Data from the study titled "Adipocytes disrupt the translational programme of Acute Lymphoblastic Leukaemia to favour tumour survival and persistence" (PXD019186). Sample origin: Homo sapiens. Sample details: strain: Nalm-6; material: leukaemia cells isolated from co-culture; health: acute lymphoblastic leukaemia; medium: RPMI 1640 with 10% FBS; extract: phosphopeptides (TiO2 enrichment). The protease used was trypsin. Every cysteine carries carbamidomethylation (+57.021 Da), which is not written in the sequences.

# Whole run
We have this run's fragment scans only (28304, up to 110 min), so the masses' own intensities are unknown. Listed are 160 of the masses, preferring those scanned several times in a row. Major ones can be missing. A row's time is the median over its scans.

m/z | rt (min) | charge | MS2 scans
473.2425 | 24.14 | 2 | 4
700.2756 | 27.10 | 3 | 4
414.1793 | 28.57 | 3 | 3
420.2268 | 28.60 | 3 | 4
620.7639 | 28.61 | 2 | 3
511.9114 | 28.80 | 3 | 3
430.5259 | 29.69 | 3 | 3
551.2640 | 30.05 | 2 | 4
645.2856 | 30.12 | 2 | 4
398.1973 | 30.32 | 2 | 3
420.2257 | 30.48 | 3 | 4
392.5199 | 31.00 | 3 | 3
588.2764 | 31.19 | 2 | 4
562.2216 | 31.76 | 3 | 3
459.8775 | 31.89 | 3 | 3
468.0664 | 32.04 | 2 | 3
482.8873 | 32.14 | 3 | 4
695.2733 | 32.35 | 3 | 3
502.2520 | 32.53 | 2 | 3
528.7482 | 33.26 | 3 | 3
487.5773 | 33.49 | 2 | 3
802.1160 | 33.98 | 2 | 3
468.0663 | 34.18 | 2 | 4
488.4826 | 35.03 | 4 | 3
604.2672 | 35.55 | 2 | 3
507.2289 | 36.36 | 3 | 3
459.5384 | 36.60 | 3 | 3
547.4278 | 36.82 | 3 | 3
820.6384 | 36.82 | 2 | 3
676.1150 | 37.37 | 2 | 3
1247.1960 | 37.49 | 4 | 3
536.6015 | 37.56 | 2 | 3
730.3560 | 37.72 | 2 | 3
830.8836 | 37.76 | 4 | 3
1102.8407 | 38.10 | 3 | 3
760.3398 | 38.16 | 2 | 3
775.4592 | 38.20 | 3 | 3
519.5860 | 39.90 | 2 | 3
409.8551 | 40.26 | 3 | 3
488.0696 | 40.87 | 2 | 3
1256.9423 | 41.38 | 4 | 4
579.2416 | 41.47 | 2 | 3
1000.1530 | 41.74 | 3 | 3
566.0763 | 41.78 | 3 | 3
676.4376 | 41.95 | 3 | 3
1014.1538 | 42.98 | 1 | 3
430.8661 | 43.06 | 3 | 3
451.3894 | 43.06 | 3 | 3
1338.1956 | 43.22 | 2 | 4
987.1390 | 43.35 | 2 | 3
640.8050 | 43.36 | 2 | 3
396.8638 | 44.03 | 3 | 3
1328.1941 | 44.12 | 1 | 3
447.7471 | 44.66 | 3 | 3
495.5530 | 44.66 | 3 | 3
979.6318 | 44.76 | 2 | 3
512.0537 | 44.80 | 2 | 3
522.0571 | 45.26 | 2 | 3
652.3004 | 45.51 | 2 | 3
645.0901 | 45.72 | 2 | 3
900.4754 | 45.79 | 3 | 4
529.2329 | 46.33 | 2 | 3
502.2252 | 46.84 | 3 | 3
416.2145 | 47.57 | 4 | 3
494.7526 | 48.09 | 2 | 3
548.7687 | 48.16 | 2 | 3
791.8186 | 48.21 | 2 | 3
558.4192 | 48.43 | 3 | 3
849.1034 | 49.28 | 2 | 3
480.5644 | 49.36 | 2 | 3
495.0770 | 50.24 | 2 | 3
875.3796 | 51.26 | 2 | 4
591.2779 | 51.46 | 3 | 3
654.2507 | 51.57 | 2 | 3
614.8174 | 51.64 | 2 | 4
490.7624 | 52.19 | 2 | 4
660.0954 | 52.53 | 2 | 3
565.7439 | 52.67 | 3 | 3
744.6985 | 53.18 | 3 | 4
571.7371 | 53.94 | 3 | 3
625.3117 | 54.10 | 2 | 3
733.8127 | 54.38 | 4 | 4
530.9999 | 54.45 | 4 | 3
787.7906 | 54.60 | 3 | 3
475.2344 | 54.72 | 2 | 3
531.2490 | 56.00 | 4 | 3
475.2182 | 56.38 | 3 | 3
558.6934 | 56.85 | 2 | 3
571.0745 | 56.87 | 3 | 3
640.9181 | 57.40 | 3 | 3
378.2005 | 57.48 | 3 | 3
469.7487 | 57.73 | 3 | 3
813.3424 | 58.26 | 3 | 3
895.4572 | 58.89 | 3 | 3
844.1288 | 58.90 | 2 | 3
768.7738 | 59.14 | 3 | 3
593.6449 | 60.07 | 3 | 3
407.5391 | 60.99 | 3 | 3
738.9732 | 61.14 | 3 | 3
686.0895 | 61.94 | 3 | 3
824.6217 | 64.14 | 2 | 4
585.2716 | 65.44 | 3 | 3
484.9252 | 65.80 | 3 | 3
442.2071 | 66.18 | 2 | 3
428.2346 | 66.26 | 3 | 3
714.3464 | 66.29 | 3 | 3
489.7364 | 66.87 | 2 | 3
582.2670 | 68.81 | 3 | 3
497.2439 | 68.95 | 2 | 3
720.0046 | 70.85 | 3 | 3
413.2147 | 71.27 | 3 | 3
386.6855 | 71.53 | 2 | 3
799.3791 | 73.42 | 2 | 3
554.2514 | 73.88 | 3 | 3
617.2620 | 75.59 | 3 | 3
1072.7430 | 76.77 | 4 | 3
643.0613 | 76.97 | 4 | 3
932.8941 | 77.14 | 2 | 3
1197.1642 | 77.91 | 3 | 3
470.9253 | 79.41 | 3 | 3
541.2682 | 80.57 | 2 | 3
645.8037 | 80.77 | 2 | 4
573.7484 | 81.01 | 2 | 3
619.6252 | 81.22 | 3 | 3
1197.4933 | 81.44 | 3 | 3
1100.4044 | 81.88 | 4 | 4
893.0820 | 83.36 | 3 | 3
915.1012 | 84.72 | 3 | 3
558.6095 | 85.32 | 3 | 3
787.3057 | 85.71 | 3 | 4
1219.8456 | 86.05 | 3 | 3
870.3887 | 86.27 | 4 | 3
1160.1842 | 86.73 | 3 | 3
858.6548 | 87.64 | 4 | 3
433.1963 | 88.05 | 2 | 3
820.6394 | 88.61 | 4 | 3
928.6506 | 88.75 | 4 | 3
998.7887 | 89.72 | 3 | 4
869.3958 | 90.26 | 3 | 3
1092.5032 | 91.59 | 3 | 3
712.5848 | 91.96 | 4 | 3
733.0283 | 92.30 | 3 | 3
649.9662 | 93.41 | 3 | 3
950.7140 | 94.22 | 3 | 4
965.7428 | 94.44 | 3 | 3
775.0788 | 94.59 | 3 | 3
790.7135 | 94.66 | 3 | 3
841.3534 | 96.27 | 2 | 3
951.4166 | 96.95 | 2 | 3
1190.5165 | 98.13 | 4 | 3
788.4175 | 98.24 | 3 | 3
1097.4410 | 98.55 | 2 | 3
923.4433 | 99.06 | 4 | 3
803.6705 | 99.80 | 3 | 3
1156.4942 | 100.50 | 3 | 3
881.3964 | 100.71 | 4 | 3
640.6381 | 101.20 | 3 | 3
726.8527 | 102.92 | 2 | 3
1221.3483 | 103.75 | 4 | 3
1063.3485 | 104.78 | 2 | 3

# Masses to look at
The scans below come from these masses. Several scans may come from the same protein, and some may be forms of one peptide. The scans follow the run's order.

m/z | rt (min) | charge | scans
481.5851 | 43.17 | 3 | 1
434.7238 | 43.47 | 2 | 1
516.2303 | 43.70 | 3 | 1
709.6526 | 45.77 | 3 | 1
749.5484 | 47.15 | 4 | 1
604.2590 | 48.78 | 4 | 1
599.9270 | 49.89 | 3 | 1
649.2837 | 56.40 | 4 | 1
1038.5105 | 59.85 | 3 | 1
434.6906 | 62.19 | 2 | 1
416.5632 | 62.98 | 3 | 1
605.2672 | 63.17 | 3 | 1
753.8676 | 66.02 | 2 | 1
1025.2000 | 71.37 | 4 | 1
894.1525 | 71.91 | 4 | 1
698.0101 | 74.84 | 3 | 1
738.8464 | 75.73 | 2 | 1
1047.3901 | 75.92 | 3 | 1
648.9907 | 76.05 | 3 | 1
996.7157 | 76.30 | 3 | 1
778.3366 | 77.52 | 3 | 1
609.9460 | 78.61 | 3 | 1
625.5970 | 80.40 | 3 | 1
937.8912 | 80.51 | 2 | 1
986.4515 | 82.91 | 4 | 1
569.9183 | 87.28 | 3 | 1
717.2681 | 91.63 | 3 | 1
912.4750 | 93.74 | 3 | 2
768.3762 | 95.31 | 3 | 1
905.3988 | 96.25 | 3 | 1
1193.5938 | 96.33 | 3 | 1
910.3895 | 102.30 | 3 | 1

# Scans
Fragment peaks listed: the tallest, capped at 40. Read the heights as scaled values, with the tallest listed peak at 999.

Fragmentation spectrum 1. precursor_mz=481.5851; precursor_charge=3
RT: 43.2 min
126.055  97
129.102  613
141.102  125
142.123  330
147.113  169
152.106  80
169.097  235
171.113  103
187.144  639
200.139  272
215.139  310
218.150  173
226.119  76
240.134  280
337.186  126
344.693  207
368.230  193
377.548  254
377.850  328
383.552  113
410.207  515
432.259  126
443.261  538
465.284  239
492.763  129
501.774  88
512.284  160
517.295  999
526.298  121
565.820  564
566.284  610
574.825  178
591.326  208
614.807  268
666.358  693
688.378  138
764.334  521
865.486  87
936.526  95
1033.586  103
Peaks accounted for: y1-H2O 129.102; int(PA-CO) 141.102; y1 147.113; int(PA) 169.097; a2 187.144; y2-H2O 200.139; b2 215.139; y2 218.150; int(PQ) 226.119; int(PAA) 240.134; int(PPAA) 337.186; int(PAAK) 368.230; y12³⁺ 410.207; y4 443.261; int(PPAAK) 465.284; y5-H3PO4 512.284; y11-H3PO4²⁺ 517.295; y12-H3PO4²⁺ 565.820; y11²⁺ 566.284; y12²⁺ 614.807; y7-H3PO4 666.358; y7 764.334; y9-H3PO4 865.486; y10-H3PO4 936.526; y11-H3PO4 1033.586
Assignment: ITPPAAKPGS(ph)PQAK (confidence 0.99)

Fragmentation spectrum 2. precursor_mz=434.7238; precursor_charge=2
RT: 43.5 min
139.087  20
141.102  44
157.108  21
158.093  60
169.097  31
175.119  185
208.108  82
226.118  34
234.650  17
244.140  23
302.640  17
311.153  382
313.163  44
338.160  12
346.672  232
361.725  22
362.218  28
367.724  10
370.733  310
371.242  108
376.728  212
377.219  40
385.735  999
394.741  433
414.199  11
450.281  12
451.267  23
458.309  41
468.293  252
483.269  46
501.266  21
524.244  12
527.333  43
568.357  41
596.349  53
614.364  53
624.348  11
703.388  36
Peaks accounted for: y1-H2O 157.108; y1-NH3 158.093; y1 175.119; b2 244.140; y5²⁺ 313.163; precursor-H3PO4²⁺ 385.735; y4 458.309; b5-H3PO4 483.269; y5-H3PO4 527.333; b6-H3PO4 596.349; y6-H3PO4 614.364
Assignment: RSS(ph)IGLR (confidence 0.80); or RS(ph)SIGLR (confidence 0.15)
Too few site-determining ions to place the modification firmly.

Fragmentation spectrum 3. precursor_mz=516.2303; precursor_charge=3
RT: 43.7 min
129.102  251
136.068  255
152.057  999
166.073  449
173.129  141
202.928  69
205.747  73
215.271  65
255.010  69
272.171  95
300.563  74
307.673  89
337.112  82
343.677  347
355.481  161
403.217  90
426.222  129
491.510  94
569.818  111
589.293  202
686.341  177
Peaks accounted for: y1-H2O 129.102; y7²⁺ 343.677; y6 589.293; y7 686.341
Assignment: KYSDS(ph)SLPPSNSGK (confidence 0.15); or KYSDSS(ph)LPPSNSGK (confidence 0.15); or KY(ph)SDSSLPPSNSGK (confidence 0.15); or KYS(ph)DSSLPPSNSGK (confidence 0.10)
Too few site-determining ions to place the modification firmly.

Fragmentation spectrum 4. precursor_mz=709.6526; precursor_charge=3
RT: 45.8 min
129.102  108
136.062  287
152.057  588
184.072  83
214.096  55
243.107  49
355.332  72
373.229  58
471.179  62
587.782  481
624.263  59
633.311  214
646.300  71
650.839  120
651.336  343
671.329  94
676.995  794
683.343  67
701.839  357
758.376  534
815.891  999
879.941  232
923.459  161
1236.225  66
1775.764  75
Peaks accounted for: b3-H3PO4 184.072; int(NQ) 243.107; y9²⁺ 587.782; precursor-H3PO4³⁺ 676.995; y11²⁺ 701.839; y12²⁺ 758.376; y13²⁺ 815.891; y14²⁺ 879.941; y15²⁺ 923.459
Assignment: GGS(ph)SKDLLDNQSQEEQRR (confidence 0.85)

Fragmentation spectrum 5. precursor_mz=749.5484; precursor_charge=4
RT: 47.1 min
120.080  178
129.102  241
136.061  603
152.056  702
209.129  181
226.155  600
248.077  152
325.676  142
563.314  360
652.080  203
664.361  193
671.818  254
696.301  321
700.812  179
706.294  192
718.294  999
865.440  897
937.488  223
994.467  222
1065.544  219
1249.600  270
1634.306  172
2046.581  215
Peaks accounted for: b2-NH3 209.129; b2 226.155; y5 563.314; y6 664.361; y9 865.440; y13 1249.600
Assignment: KPS(ph)GGSS(ph)RGNS(ph)RPGT(ph)PSAEGGSTSSTLR (confidence 0.15); or KPS(ph)GGS(ph)SRGNS(ph)RPGT(ph)PSAEGGSTSSTLR (confidence 0.15); or KPS(ph)GGS(ph)S(ph)RGNSRPGT(ph)PSAEGGSTSSTLR (confidence 0.15); or KPSGGS(ph)S(ph)RGNS(ph)RPGT(ph)PSAEGGSTSSTLR (confidence 0.10)
Too few site-determining ions to place the modification firmly.

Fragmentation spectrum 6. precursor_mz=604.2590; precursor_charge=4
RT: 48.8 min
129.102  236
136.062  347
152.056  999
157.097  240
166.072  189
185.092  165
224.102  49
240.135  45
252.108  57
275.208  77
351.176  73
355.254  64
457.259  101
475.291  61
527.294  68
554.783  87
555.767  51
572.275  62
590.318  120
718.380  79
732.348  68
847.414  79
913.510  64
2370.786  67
Peaks accounted for: y1-H2O 129.102; a2 157.097; b2 185.092; y2 275.208; y6-NH3²⁺ 351.176; y4 475.291; y5 590.318; y6 718.380; y7 847.414
Assignment: SPMSTNSSVHTGS(ph)DVEQDAEKK (confidence 0.20); or SPMSTNSS(ph)VHTGSDVEQDAEKK (confidence 0.15); or SPMSTNS(ph)SVHTGSDVEQDAEKK (confidence 0.15); or SPMS(ph)TNSSVHTGSDVEQDAEKK (confidence 0.15)
Too few site-determining ions to place the modification firmly.

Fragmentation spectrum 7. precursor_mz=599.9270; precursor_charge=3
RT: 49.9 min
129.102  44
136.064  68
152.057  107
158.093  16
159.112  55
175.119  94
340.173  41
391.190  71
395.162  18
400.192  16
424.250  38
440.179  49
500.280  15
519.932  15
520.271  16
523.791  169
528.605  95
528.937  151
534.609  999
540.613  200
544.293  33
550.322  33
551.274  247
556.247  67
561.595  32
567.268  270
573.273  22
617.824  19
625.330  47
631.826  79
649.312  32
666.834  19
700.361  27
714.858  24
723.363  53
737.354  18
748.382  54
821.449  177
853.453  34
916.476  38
Peaks accounted for: y1-NH3 158.093; y1 175.119; b3-H3PO4 340.173; b7-H3PO4²⁺ 440.179; y9-H3PO4²⁺ 523.791; b5-H3PO4 556.247; precursor-H3PO4³⁺ 567.268; y5 625.330; y11-H3PO4²⁺ 631.826; y7 821.449
Assignment: RNS(ph)TDS(ph)RPVSVTYR (confidence 0.90)

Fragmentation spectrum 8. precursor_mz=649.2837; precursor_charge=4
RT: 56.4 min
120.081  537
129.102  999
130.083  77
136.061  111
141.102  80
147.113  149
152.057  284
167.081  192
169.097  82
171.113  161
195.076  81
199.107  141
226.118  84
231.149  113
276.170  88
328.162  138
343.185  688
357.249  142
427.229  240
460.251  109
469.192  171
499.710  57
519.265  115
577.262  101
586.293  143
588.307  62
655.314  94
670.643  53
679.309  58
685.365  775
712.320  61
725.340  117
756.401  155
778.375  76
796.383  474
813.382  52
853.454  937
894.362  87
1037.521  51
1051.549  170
Peaks accounted for: immonium F 120.081; y1-H2O 129.102; y1 147.113; b2 276.170; y3 357.249; b4 460.251; y10²⁺ 577.262; y6 712.320; y7 813.382
Assignment: KFPSPPHSSNGHS(ph)PQDTSTS(ph)PIK at M+1 (confidence 0.35); or KFPSPPHS(ph)SNGHSPQDTSTS(ph)PIK at M+1 (confidence 0.10); or KFPSPPHSS(ph)NGHSPQDTSTS(ph)PIK at M+1 (confidence 0.05); or KFPS(ph)PPHSSNGHSPQDTSTS(ph)PIK at M+1 (confidence 0.05)
Too few site-determining ions to place the modification firmly.

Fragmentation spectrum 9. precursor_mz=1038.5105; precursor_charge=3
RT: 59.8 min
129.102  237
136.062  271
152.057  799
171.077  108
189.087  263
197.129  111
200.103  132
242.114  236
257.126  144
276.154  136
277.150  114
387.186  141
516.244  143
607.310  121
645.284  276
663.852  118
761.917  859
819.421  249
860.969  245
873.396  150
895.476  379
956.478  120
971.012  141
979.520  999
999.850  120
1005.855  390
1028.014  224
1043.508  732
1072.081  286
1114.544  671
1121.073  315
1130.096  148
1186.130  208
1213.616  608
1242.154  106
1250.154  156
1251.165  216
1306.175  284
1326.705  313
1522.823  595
Peaks accounted for: y1-H2O 129.102; b2-H2O 171.077; b2 189.087; int(PV) 197.129; int(AQ) 200.103; b3-H2O 242.114; int(QQ) 257.126; y2 276.154; y3-H2O 387.186; b5 516.244; y11²⁺ 607.310; b6 645.284; y12²⁺ 663.852; y14²⁺ 761.917; y7 819.421; y16²⁺ 860.969; b8 873.396; y17-H3PO4²⁺ 895.476; y8 956.478; y19-H3PO4²⁺ 979.520; precursor-H3PO4³⁺ 1005.855; y9 1043.508; y21-H3PO4²⁺ 1072.081; y10 1114.544; y21²⁺ 1121.073; y23-H3PO4²⁺ 1186.130; y11 1213.616; b26-H3PO4²⁺ 1306.175; y12 1326.705; y14 1522.823
Assignment: STAQQELDGKPAS(ph)PTPVIVASHTANKEEK (confidence 0.95)

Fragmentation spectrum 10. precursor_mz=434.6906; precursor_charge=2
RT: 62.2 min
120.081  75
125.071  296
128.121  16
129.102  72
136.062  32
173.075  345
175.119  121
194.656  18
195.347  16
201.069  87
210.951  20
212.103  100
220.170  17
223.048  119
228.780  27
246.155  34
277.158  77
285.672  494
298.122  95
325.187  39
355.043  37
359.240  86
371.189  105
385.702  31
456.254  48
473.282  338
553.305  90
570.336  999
Peaks accounted for: y1 175.119; b2-H3PO4 201.069; int(PN) 212.103; y2 246.155; y5-NH3²⁺ 277.158; y5²⁺ 285.672; b3-H3PO4 298.122; int(PNL) 325.187; y3 359.240; precursor-H3PO4²⁺ 385.702; y4-NH3 456.254; y4 473.282; y5-NH3 553.305; y5 570.336
Assignment: S(ph)MPNLAR (confidence 0.99)

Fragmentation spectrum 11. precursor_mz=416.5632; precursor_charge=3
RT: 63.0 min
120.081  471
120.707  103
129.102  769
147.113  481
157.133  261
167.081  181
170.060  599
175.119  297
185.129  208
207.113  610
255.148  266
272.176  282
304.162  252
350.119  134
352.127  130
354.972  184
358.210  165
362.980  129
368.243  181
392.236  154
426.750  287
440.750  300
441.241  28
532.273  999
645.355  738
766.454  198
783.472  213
Peaks accounted for: y1-H2O 129.102; y1 147.113; a2 157.133; b2 185.129; int(AIS(ph)) 352.127; y3 358.210; y7²⁺ 392.236; y8-H3PO4²⁺ 426.750; y9²⁺ 532.273; y7-NH3 766.454; y7 783.472
Assignment: IAIS(ph)PLKSPNK (confidence 0.95)

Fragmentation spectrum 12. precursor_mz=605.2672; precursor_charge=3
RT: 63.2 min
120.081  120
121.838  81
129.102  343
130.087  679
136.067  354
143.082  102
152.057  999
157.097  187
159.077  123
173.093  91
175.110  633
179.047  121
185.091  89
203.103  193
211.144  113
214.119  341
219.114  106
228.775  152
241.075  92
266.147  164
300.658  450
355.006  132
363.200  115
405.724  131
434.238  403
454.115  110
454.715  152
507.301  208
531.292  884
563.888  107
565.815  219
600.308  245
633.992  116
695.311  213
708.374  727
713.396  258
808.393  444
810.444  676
Peaks accounted for: int(AS) 159.077; a2 175.110; b2-H2O 185.091; b2 203.103; int(LP) 211.144; y5²⁺ 266.147; y6-H3PO4²⁺ 300.658; y3 363.200; y8-H3PO4²⁺ 405.724; y4 434.238; y8²⁺ 454.715; y5 531.292; y6-H3PO4 600.308; b7-H3PO4 695.311; y7-H3PO4 713.396; b8-H3PO4 808.393; y8-H3PO4 810.444
Assignment: TTS(ph)QAHSLPLS(ph)PASTR (confidence 0.50); or TTSQAHS(ph)LPLS(ph)PASTR (confidence 0.35); or T(ph)TSQAHSLPLS(ph)PASTR (confidence 0.10); or TT(ph)SQAHSLPLS(ph)PASTR (confidence 0.05)
Too few site-determining ions to place the modification firmly.

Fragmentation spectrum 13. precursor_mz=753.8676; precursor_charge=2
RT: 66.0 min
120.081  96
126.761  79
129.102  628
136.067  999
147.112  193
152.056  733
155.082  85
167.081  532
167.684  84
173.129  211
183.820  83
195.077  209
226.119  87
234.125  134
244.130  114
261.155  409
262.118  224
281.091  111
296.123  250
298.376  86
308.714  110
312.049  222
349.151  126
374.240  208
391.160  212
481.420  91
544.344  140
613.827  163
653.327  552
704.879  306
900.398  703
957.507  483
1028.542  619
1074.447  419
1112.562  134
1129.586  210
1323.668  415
Peaks accounted for: y1-H2O 129.102; y1 147.112; y2-NH3 244.130; y2 261.155; b2 281.091; y3 374.240; y5 544.344; y12²⁺ 613.827; precursor-H3PO4²⁺ 704.879; y9 957.507; y10 1028.542; y11-NH3 1112.562; y11 1129.586
Assignment: IS(ph)PTAGNQNGLLNK (confidence 0.99)

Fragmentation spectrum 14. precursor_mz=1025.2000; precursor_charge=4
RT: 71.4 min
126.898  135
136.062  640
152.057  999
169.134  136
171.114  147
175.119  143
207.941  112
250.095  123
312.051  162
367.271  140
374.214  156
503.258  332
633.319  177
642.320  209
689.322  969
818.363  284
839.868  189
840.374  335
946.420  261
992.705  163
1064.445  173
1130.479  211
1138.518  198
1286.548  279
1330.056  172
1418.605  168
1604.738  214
Peaks accounted for: y1 175.119; y3 374.214; y4 503.258; b12-H3PO4²⁺ 633.319; y6 689.322; y7 818.363; y8 946.420; y10-H2O 1130.479; y12-H2O 1286.548; y13 1418.605
Assignment: T(ph)PVKLESIDGNEEESMKENSGPVENGVSDQEGEEQAR (confidence 0.30); or TPVKLES(ph)IDGNEEESMKENSGPVENGVSDQEGEEQAR (confidence 0.10); or TPVKLESIDGNEEESMKENSGPVENGVS(ph)DQEGEEQAR (confidence 0.10)
Too few site-determining ions to place the modification firmly.

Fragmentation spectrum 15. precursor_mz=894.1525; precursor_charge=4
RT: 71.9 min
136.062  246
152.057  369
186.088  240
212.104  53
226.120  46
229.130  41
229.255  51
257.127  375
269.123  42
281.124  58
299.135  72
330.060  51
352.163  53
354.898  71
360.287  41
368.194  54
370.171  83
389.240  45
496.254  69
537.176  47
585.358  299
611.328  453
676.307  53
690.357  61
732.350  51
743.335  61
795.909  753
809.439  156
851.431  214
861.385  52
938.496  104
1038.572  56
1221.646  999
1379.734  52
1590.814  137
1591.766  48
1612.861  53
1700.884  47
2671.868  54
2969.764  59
Peaks accounted for: b2 186.088; int(PN) 212.104; int(QP) 226.120; a3 229.130; b3 257.127; int(PGN) 269.123; int(PNS-H2O) 281.124; int(PNS) 299.135; int(PGNV) 368.194; int(PNSA) 370.171; y3 389.240; int(PGNVQ) 496.254; y5 585.358; y11²⁺ 611.328; b7 676.307; y13²⁺ 690.357; y15²⁺ 795.909; y16-NH3²⁺ 851.431; b10 861.385; y8 938.496; y11 1221.646; y15 1590.814
Assignment: NAAFGQSGGAGSDSNS(ph)PGNVQPNSAPSVESHPVLEK (confidence 0.70); or NAAFGQSGGAGSDS(ph)NSPGNVQPNSAPSVESHPVLEK (confidence 0.10); or NAAFGQSGGAGS(ph)DSNSPGNVQPNSAPSVESHPVLEK (confidence 0.10)
Too few site-determining ions to place the modification firmly.

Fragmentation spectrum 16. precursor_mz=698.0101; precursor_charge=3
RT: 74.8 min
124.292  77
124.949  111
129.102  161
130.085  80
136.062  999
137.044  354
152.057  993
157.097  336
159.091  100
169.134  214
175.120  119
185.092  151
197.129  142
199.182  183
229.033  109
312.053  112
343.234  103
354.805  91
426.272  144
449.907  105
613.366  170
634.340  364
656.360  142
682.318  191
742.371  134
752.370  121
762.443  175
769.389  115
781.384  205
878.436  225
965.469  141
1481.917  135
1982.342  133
Peaks accounted for: y1-H2O 129.102; y1-NH3 130.085; a2 157.097; b2 185.092; y3 343.234; y4-H3PO4 426.272; y6 682.318; y7 781.384; y8 878.436; y9 965.469
Assignment: SPSGPVKS(ph)PPLSPVGTT(ph)PVK (confidence 0.65); or SPS(ph)GPVKSPPLSPVGTT(ph)PVK (confidence 0.15)
Too few site-determining ions to place the modification firmly.

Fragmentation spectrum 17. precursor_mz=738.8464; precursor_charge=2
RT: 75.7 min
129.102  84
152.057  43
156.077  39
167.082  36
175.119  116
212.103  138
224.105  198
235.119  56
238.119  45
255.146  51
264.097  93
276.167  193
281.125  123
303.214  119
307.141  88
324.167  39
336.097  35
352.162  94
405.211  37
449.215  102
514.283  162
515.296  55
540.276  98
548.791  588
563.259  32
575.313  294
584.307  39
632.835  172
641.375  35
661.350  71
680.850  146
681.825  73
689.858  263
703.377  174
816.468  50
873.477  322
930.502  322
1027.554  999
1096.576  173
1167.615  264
Peaks accounted for: y1 175.119; b3 212.103; y2 276.167; int(PAS(ph)) 336.097; b5-H3PO4 352.162; y3 405.211; b6-H3PO4 449.215; y10²⁺ 514.283; y11-H3PO4²⁺ 548.791; b8-H3PO4 563.259; y5 575.313; y12-H3PO4²⁺ 584.307; y13-H3PO4²⁺ 632.835; y14-H3PO4²⁺ 661.350; y13²⁺ 681.825; precursor-H3PO4²⁺ 689.858; y6 703.377; y8 873.477; y9 930.502; y10 1027.554; y11-H3PO4 1096.576; y12-H3PO4 1167.615
Assignment: GGPAS(ph)PGGLQGLETR (confidence 0.99)

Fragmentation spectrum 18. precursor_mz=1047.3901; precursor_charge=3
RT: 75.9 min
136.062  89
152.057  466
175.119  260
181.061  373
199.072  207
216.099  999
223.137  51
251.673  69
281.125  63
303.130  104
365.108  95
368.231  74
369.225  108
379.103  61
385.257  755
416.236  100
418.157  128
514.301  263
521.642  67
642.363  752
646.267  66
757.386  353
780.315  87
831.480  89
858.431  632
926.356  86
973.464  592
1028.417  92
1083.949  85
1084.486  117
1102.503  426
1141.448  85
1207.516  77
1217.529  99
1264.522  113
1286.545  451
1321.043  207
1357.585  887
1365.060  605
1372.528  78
Peaks accounted for: y1 175.119; b2-NH3 199.072; b2 216.099; b3 303.130; y3-NH3 368.231; y3 385.257; b4 418.157; y4 514.301; y5 642.363; b6 646.267; y6 757.386; y7 858.431; y8 973.464; y9-H2O 1084.486; y9 1102.503; b10 1141.448; y10 1217.529; y11-H3PO4 1286.545; y12-H3PO4 1357.585
Assignment: SQSDLDDQHDYDS(ph)VAS(ph)DEDTDQEPLR (confidence 0.65); or SQSDLDDQHDY(ph)DSVAS(ph)DEDTDQEPLR (confidence 0.30)
Too few site-determining ions to place the modification firmly.

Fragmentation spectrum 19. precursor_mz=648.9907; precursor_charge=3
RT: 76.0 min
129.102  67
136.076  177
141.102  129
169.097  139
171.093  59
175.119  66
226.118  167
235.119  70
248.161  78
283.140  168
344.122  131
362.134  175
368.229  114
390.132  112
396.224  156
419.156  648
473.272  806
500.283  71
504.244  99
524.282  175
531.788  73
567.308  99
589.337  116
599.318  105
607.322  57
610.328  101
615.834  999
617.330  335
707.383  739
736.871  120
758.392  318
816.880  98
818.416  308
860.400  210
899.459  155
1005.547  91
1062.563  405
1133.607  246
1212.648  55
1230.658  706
Peaks accounted for: y1-H2O 129.102; immonium Y 136.076; int(PA-CO) 141.102; int(PA) 169.097; int(QP) 226.118; int(PH) 235.119; y2 248.161; int(PAGG) 283.140; int(GIQP) 396.224; y4 473.272; b5-H3PO4 504.244; int(PAGGIQ) 524.282; y10²⁺ 531.788; y11²⁺ 567.308; y12-NH3²⁺ 607.322; y5 610.328; y12²⁺ 615.834; b6-H3PO4 617.330; y6 707.383; y7-NH3 818.416; b10-H3PO4 899.459; y9 1005.547; y10 1062.563; y11 1133.607; y12-H2O 1212.648; y12 1230.658
Assignment: IS(ph)TYGLPAGGIQPHPQTK (confidence 0.60); or IST(ph)YGLPAGGIQPHPQTK (confidence 0.40)
Too few site-determining ions to place the modification firmly.

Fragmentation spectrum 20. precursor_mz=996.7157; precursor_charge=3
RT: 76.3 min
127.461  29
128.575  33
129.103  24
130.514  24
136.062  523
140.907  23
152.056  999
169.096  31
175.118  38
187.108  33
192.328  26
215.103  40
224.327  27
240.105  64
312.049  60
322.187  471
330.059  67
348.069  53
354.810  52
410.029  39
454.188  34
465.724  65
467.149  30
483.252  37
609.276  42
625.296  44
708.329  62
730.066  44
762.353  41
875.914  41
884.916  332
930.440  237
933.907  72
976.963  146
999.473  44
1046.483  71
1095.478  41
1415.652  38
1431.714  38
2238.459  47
Peaks accounted for: y1 175.118; a2 187.108; b2 215.103; y2 322.187; y8²⁺ 465.724; y5 625.296; y13-H3PO4²⁺ 708.329; y6 762.353; y16-H3PO4²⁺ 884.916; y8 930.440; y16²⁺ 933.907; y18-H3PO4²⁺ 976.963; y9-H3PO4 999.473; y13-H3PO4 1415.652
Assignment: VDS(ph)S(ph)TNSSPSPQQSESLS(ph)PAHTSDFR (confidence 0.65); or VDS(ph)STNSS(ph)PSPQQS(ph)ESLSPAHTSDFR (confidence 0.05); or VDSS(ph)TNSS(ph)PSPQQS(ph)ESLSPAHTSDFR (confidence 0.05)
Too few site-determining ions to place the modification firmly.

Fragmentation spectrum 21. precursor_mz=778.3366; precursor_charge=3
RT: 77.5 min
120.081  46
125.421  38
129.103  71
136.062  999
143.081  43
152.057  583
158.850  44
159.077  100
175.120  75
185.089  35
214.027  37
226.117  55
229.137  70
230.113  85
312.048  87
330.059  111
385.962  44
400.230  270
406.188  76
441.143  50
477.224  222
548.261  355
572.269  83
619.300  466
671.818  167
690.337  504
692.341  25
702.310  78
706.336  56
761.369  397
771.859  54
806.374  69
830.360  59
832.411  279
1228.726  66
Peaks accounted for: immonium F 120.081; int(AA) 143.081; b2 159.077; y1 175.120; b3 230.113; y3 406.188; y4 477.224; y5 548.261; b7-H2O 572.269; y6 619.300; y17²⁺ 671.818; y7 690.337; y18-H3PO4²⁺ 706.336; y8 761.369; b9-H2O 806.374; y9 832.411
Assignment: SAASSSVSFS(ph)PGGGGGGAAAAAAAACR (confidence 0.45); or SAAS(ph)SSVSFSPGGGGGGAAAAAAAACR (confidence 0.10); or SAASS(ph)SVSFSPGGGGGGAAAAAAAACR (confidence 0.10); or SAASSS(ph)VSFSPGGGGGGAAAAAAAACR (confidence 0.10)
Too few site-determining ions to place the modification firmly.

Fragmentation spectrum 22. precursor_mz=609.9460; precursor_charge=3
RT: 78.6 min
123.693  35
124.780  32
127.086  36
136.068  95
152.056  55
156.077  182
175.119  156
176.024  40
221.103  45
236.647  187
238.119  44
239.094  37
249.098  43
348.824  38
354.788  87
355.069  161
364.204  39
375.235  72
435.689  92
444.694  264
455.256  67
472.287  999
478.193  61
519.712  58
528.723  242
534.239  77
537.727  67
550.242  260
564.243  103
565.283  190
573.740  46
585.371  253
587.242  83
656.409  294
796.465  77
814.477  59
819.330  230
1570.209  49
Peaks accounted for: y1 175.119; y4²⁺ 236.647; y3 375.235; y4-NH3 455.256; y4 472.287; b10-H3PO4²⁺ 537.727; y5 585.371; b5 587.242; y6 656.409; y8-H2O 796.465; y8 814.477; b7-H3PO4 819.330
Assignment: EDRGEYS(ph)PGTALPSLR (confidence 0.98)

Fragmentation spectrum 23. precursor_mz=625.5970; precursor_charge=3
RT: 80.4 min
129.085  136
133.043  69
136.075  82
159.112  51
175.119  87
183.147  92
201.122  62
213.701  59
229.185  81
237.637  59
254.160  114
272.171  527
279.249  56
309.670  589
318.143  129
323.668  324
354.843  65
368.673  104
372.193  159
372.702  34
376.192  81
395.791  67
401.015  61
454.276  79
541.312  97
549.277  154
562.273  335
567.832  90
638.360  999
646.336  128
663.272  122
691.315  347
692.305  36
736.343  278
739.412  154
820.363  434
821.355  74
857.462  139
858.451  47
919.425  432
Peaks accounted for: immonium C(cam) 133.043; y1 175.119; int(SL) 201.122; y2-H2O 254.160; y2 272.171; y6²⁺ 368.673; y4-H3PO4 454.276; y5-H3PO4 541.312; y6-H3PO4 638.360; b6 663.272; y6 736.343; y7-H3PO4 739.412; y7-NH3 820.363
Assignment: T(ph)PSSPLQSCTPSLS(ph)PR (confidence 0.45); or TPSS(ph)PLQSCTPSLS(ph)PR (confidence 0.25); or TPS(ph)SPLQSCTPSLS(ph)PR (confidence 0.10); or TPSSPLQS(ph)CTPSLS(ph)PR (confidence 0.05)
Too few site-determining ions to place the modification firmly.

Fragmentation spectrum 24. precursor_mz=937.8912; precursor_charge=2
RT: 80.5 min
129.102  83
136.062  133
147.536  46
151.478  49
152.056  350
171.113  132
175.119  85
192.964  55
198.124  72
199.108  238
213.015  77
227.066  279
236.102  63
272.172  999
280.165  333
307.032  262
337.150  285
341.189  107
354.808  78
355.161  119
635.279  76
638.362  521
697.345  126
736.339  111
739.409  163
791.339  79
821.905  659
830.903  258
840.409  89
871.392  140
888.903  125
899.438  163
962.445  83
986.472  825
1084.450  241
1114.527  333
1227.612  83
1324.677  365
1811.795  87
Peaks accounted for: a2 171.113; y1 175.119; b2 199.108; y2 272.172; y3-H3PO4 341.189; b4-H3PO4 355.161; y6-H3PO4 638.362; y6 736.339; y7-H3PO4 739.409; b7 791.339; precursor-H3PO4²⁺ 888.903; y8-H3PO4 899.438; y9-H3PO4 986.472; y9 1084.450; y10-H3PO4 1114.527; y11-H3PO4 1227.612; y12-H3PO4 1324.677
Assignment: TPSS(ph)PLQSCTPSLS(ph)PR (confidence 0.75); or TPS(ph)SPLQSCTPSLS(ph)PR (confidence 0.15)
Too few site-determining ions to place the modification firmly.

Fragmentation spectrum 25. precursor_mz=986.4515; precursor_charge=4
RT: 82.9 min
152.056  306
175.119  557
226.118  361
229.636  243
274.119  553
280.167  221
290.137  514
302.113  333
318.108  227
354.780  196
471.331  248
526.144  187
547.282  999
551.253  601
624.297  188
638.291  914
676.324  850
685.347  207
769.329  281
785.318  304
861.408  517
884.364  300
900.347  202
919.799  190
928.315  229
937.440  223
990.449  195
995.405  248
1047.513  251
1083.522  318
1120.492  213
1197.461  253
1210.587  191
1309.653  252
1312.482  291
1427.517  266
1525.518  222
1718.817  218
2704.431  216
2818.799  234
Peaks accounted for: y1 175.119; b2-NH3 226.118; y5 547.282; y10-H2O²⁺ 551.253; int(PEATPQ) 624.297; y6 676.324; b6 685.347; y8 861.408; y9 990.449; b10 1083.522
Assignment: NKIEEAPEATPQPSQPGPSS(ph)PISLSAEEENAEGEVSR at M+1 (confidence 0.25); or NKIEEAPEATPQPS(ph)QPGPSSPISLSAEEENAEGEVSR at M+1 (confidence 0.10); or NKIEEAPEATPQPSQPGPSSPISLS(ph)AEEENAEGEVSR at M+1 (confidence 0.05); or NKIEEAPEATPQPSQPGPS(ph)SPISLSAEEENAEGEVSR at M+1 (confidence 0.05)
Too few site-determining ions to place the modification firmly.

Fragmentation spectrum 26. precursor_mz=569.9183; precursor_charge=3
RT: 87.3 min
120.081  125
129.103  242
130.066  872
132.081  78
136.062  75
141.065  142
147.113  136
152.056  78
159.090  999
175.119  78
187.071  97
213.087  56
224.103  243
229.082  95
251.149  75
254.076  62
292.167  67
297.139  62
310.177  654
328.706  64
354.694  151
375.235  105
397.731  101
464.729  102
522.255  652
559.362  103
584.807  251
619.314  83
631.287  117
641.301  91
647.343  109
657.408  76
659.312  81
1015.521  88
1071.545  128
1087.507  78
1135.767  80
Peaks accounted for: y1-H2O 129.103; y1 147.113; immonium W 159.090; b2 187.071; int(PD) 213.087; int(LH) 251.149; y2-H2O 292.167; y2 310.177; y4 522.255; y10²⁺ 584.807; y11-H3PO4²⁺ 619.314; y5-H2O 641.301; y5 659.312; y9 1071.545
Assignment: ADWS(ph)PGLELHPDYK (confidence 0.99)

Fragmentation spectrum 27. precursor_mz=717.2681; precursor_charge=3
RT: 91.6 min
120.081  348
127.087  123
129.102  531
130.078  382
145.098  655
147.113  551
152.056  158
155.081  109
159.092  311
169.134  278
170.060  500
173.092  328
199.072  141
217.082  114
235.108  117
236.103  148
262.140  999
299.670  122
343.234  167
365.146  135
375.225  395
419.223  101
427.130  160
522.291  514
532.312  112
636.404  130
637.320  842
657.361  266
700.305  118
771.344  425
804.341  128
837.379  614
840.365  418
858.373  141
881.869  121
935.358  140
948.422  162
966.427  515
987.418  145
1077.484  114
Peaks accounted for: immonium F 120.081; y1-H2O 129.102; a2 145.098; y1 147.113; b2-H2O 155.081; b2 173.092; int(SE-H2O) 199.072; int(SE) 217.082; y2 262.140; y3 375.225; y4 522.291; y5 637.320; b7-H3PO4 700.305; b8-H3PO4 771.344; y7-H3PO4 837.379; b9-H3PO4 858.373; y7 935.358; y8-H3PO4 966.427; b10-H3PO4 987.418
Assignment: ATSSHFS(ph)ASEES(ph)MDFLDK at M+1 (confidence 0.45); or ATS(ph)SHFSASEES(ph)MDFLDK at M+1 (confidence 0.20); or ATSS(ph)HFSASEES(ph)MDFLDK at M+1 (confidence 0.20); or ATSSHFSAS(ph)EES(ph)MDFLDK at M+1 (confidence 0.05)
Too few site-determining ions to place the modification firmly.

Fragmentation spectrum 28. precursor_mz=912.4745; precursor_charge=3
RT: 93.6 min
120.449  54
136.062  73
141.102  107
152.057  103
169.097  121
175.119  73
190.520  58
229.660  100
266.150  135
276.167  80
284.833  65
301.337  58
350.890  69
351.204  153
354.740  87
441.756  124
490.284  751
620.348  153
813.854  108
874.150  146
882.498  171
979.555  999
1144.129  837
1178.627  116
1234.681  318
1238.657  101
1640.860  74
Peaks accounted for: a2 141.102; b2 169.097; y1 175.119; int(PPA) 266.150; y2 276.167; b4-H3PO4 351.204; y8²⁺ 441.756; y9²⁺ 490.284; y8 882.498; y9 979.555; y22²⁺ 1144.129; y23-H3PO4²⁺ 1178.627; y12 1238.657
Assignment: APLS(ph)PSLNSRPSPISATPPALVPETR (confidence 0.85)

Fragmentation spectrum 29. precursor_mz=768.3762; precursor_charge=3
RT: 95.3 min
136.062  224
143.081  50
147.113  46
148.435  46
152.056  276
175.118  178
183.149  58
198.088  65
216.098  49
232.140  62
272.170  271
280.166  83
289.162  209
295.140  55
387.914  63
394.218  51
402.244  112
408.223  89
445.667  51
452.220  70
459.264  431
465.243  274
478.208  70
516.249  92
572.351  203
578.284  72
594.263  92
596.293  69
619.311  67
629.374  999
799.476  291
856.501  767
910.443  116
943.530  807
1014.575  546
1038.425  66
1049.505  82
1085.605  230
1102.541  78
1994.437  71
Peaks accounted for: int(AA) 143.081; y1 175.118; b3-H3PO4 198.088; int(GSA) 216.098; y2 232.140; y3 289.162; b4-H3PO4 295.140; y4 402.244; b5-H3PO4 408.223; y5 459.264; b6-H3PO4 465.243; y6 572.351; b8-H3PO4 619.311; y7 629.374; y9 799.476; y10 856.501; y11 943.530; y12 1014.575; b14-H3PO4 1049.505; y13 1085.605
Assignment: GAS(ph)PLGPGSAAGSGAAASGGLGLGLGGR (confidence 0.35); or GASPLGPGS(ph)AAGSGAAASGGLGLGLGGR (confidence 0.30); or GASPLGPGSAAGS(ph)GAAASGGLGLGLGGR (confidence 0.30)
Too few site-determining ions to place the modification firmly.

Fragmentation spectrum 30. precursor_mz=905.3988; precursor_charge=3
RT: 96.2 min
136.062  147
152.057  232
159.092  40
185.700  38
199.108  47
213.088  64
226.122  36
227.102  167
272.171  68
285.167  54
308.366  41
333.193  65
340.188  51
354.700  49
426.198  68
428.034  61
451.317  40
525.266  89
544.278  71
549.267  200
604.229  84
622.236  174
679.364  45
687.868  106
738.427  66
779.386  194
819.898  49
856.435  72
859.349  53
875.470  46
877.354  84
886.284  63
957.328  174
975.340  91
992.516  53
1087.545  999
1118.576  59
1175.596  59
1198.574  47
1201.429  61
Peaks accounted for: immonium W 159.092; int(PE-CO) 199.108; int(PD) 213.088; int(PE) 227.102; b2 285.167; y2 333.193; int(PEL) 340.188; int(PDVN) 426.198; int(PELGQ) 525.266; y9²⁺ 544.278; y4 549.267; b5-H3PO4 622.236; y7 875.470; b8-H3PO4 877.354; b7-H2O 886.284; b8-H2O 957.328; b8 975.340; y9 1087.545; y10-NH3 1198.574; b10 1201.429
Assignment: RQS(ph)ST(ph)PSAPELGQQPDVNISEWK (confidence 0.35); or RQSS(ph)T(ph)PSAPELGQQPDVNISEWK (confidence 0.35); or RQS(ph)S(ph)TPSAPELGQQPDVNISEWK (confidence 0.15)
Too few site-determining ions to place the modification firmly.

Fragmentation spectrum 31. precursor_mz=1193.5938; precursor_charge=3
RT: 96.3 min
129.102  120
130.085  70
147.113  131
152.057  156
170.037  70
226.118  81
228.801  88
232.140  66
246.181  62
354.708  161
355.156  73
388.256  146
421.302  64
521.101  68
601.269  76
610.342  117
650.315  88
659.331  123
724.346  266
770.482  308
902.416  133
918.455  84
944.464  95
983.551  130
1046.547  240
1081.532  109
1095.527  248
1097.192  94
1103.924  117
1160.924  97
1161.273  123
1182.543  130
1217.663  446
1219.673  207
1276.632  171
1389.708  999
Peaks accounted for: y1-H2O 129.102; y1-NH3 130.085; y1 147.113; int(PQ) 226.118; y2 246.181; y4 388.256; y13-H3PO4²⁺ 610.342; y13²⁺ 659.331; y8 770.482; y18²⁺ 918.455; y11-H3PO4 983.551; y21-H3PO4²⁺ 1046.547; y11 1081.532; y21²⁺ 1095.527; precursor-H3PO4³⁺ 1160.924; y13-H3PO4 1219.673; b12 1276.632; b13 1389.708
Assignment: GDPQQQSITHIAIPQEAYNAVHVSGS(ph)PTALAAVK (confidence 0.75); or GDPQQQSITHIAIPQEAYNAVHVS(ph)GSPTALAAVK (confidence 0.15)
Too few site-determining ions to place the modification firmly.

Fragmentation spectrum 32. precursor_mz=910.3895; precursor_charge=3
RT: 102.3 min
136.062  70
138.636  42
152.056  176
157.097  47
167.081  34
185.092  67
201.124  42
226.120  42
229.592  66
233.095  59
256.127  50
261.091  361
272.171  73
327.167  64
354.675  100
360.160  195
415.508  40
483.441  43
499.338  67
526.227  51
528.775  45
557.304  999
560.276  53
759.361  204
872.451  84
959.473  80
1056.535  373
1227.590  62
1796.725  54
Peaks accounted for: int(SP-CO) 157.097; int(SP-H2O) 167.081; int(SP) 185.092; int(LS) 201.124; a2 233.095; b2 261.091; y2 272.171; b3 360.160; y10²⁺ 528.775; y5 557.304; b5 560.276; y7 759.361; y8 872.451; y9 959.473; y10 1056.535; y12 1227.590
Assignment: MEVLSPAS(ph)PGGLS(ph)DGNPSLSDPSTPR at M+1 (confidence 0.60); or MEVLS(ph)PAS(ph)PGGLSDGNPSLSDPSTPR at M+1 (confidence 0.20); or MEVLS(ph)PASPGGLS(ph)DGNPSLSDPSTPR at M+1 (confidence 0.05)
Too few site-determining ions to place the modification firmly.

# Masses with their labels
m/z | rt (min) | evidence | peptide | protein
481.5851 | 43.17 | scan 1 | ITPPAAKPGS(ph)PQAK | NUP214
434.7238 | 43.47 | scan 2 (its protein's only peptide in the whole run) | RSS(ph)IGLR (site uncertain) | CDCA7L (rests on one peptide)
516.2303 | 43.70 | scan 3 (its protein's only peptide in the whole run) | KYSDS(ph)SLPPSNSGK (only a guess) | ARID2, if the peptide is right (rests on one peptide)
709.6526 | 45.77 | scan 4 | GGS(ph)SKDLLDNQSQEEQRR | EIF4G3
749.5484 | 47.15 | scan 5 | KPS(ph)GGSS(ph)RGNS(ph)RPGT(ph)PSAEGGSTSSTLR (only a guess) | GTF2F1, if the peptide is right
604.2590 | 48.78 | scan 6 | SPMSTNSSVHTGS(ph)DVEQDAEKK (only a guess) | ZMYND8, if the peptide is right
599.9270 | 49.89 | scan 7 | RNS(ph)TDS(ph)RPVSVTYR | WDR20
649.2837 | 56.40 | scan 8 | KFPSPPHSSNGHS(ph)PQDTSTS(ph)PIK at M+1 (only a guess) | ZMYND8, if the peptide is right
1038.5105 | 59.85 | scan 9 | STAQQELDGKPAS(ph)PTPVIVASHTANKEEK | COPB2
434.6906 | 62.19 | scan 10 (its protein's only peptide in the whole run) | S(ph)MPNLAR | SLAIN1 (rests on one peptide)
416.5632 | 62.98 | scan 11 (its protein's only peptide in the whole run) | IAIS(ph)PLKSPNK | LIN54 (rests on one peptide)
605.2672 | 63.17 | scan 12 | TTS(ph)QAHSLPLS(ph)PASTR (site uncertain) | NFKB1
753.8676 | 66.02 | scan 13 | IS(ph)PTAGNQNGLLNK | AUTS2
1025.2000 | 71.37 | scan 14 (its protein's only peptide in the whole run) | T(ph)PVKLESIDGNEEESMKENSGPVENGVSDQEGEEQAR (only a guess) | GEMIN5, if the peptide is right (rests on one peptide)
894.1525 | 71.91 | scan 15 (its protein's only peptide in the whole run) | NAAFGQSGGAGSDSNS(ph)PGNVQPNSAPSVESHPVLEK (site uncertain) | YTHDF1 (rests on one peptide)
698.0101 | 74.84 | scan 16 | SPSGPVKS(ph)PPLSPVGTT(ph)PVK (uncertain) | C2orf49, if the peptide is right
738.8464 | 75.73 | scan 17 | GGPAS(ph)PGGLQGLETR | HJURP
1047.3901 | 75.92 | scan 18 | SQSDLDDQHDYDS(ph)VAS(ph)DEDTDQEPLR (site uncertain) | GIT1
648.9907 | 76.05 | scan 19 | IS(ph)TYGLPAGGIQPHPQTK (site uncertain) | CD2AP
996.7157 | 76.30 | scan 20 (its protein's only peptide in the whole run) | VDS(ph)S(ph)TNSSPSPQQSESLS(ph)PAHTSDFR (uncertain) | BCL7B, if the peptide is right (rests on one peptide)
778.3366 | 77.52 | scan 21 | SAASSSVSFS(ph)PGGGGGGAAAAAAAACR (only a guess) | MSANTD2, if the peptide is right
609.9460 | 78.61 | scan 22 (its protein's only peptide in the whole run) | EDRGEYS(ph)PGTALPSLR | SOX7 (rests on one peptide)
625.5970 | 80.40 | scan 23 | T(ph)PSSPLQSCTPSLS(ph)PR (site uncertain) | ACD
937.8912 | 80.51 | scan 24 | TPSS(ph)PLQSCTPSLS(ph)PR (site uncertain) | ACD
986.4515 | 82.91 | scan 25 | NKIEEAPEATPQPSQPGPSS(ph)PISLSAEEENAEGEVSR at M+1 (only a guess) | SMARCAD1, if the peptide is right
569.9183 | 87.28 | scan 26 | ADWS(ph)PGLELHPDYK | SAMHD1
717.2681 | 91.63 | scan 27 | ATSSHFS(ph)ASEES(ph)MDFLDK at M+1 (site uncertain) | ZMYND8
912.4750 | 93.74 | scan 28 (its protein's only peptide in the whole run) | APLS(ph)PSLNSRPSPISATPPALVPETR | FBXO42 (rests on one peptide)
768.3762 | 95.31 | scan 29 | GAS(ph)PLGPGSAAGSGAAASGGLGLGLGGR (site uncertain) | MSANTD2
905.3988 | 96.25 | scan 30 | RQS(ph)ST(ph)PSAPELGQQPDVNISEWK (site uncertain) | PHKB
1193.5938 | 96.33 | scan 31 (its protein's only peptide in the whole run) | GDPQQQSITHIAIPQEAYNAVHVSGS(ph)PTALAAVK (site uncertain) | QRICH1 (rests on one peptide)
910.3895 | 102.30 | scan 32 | MEVLSPAS(ph)PGGLS(ph)DGNPSLSDPSTPR at M+1 (site uncertain) | MSANTD2

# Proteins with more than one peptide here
- Scans 29 and 32: 2 peptides of Myb/SANT-like DNA-binding domain-containing protein 2 (MSANTD2, Q6P1R3). These scans cover residues 20-73 of its 559 residues. Scan 21 may belong here too.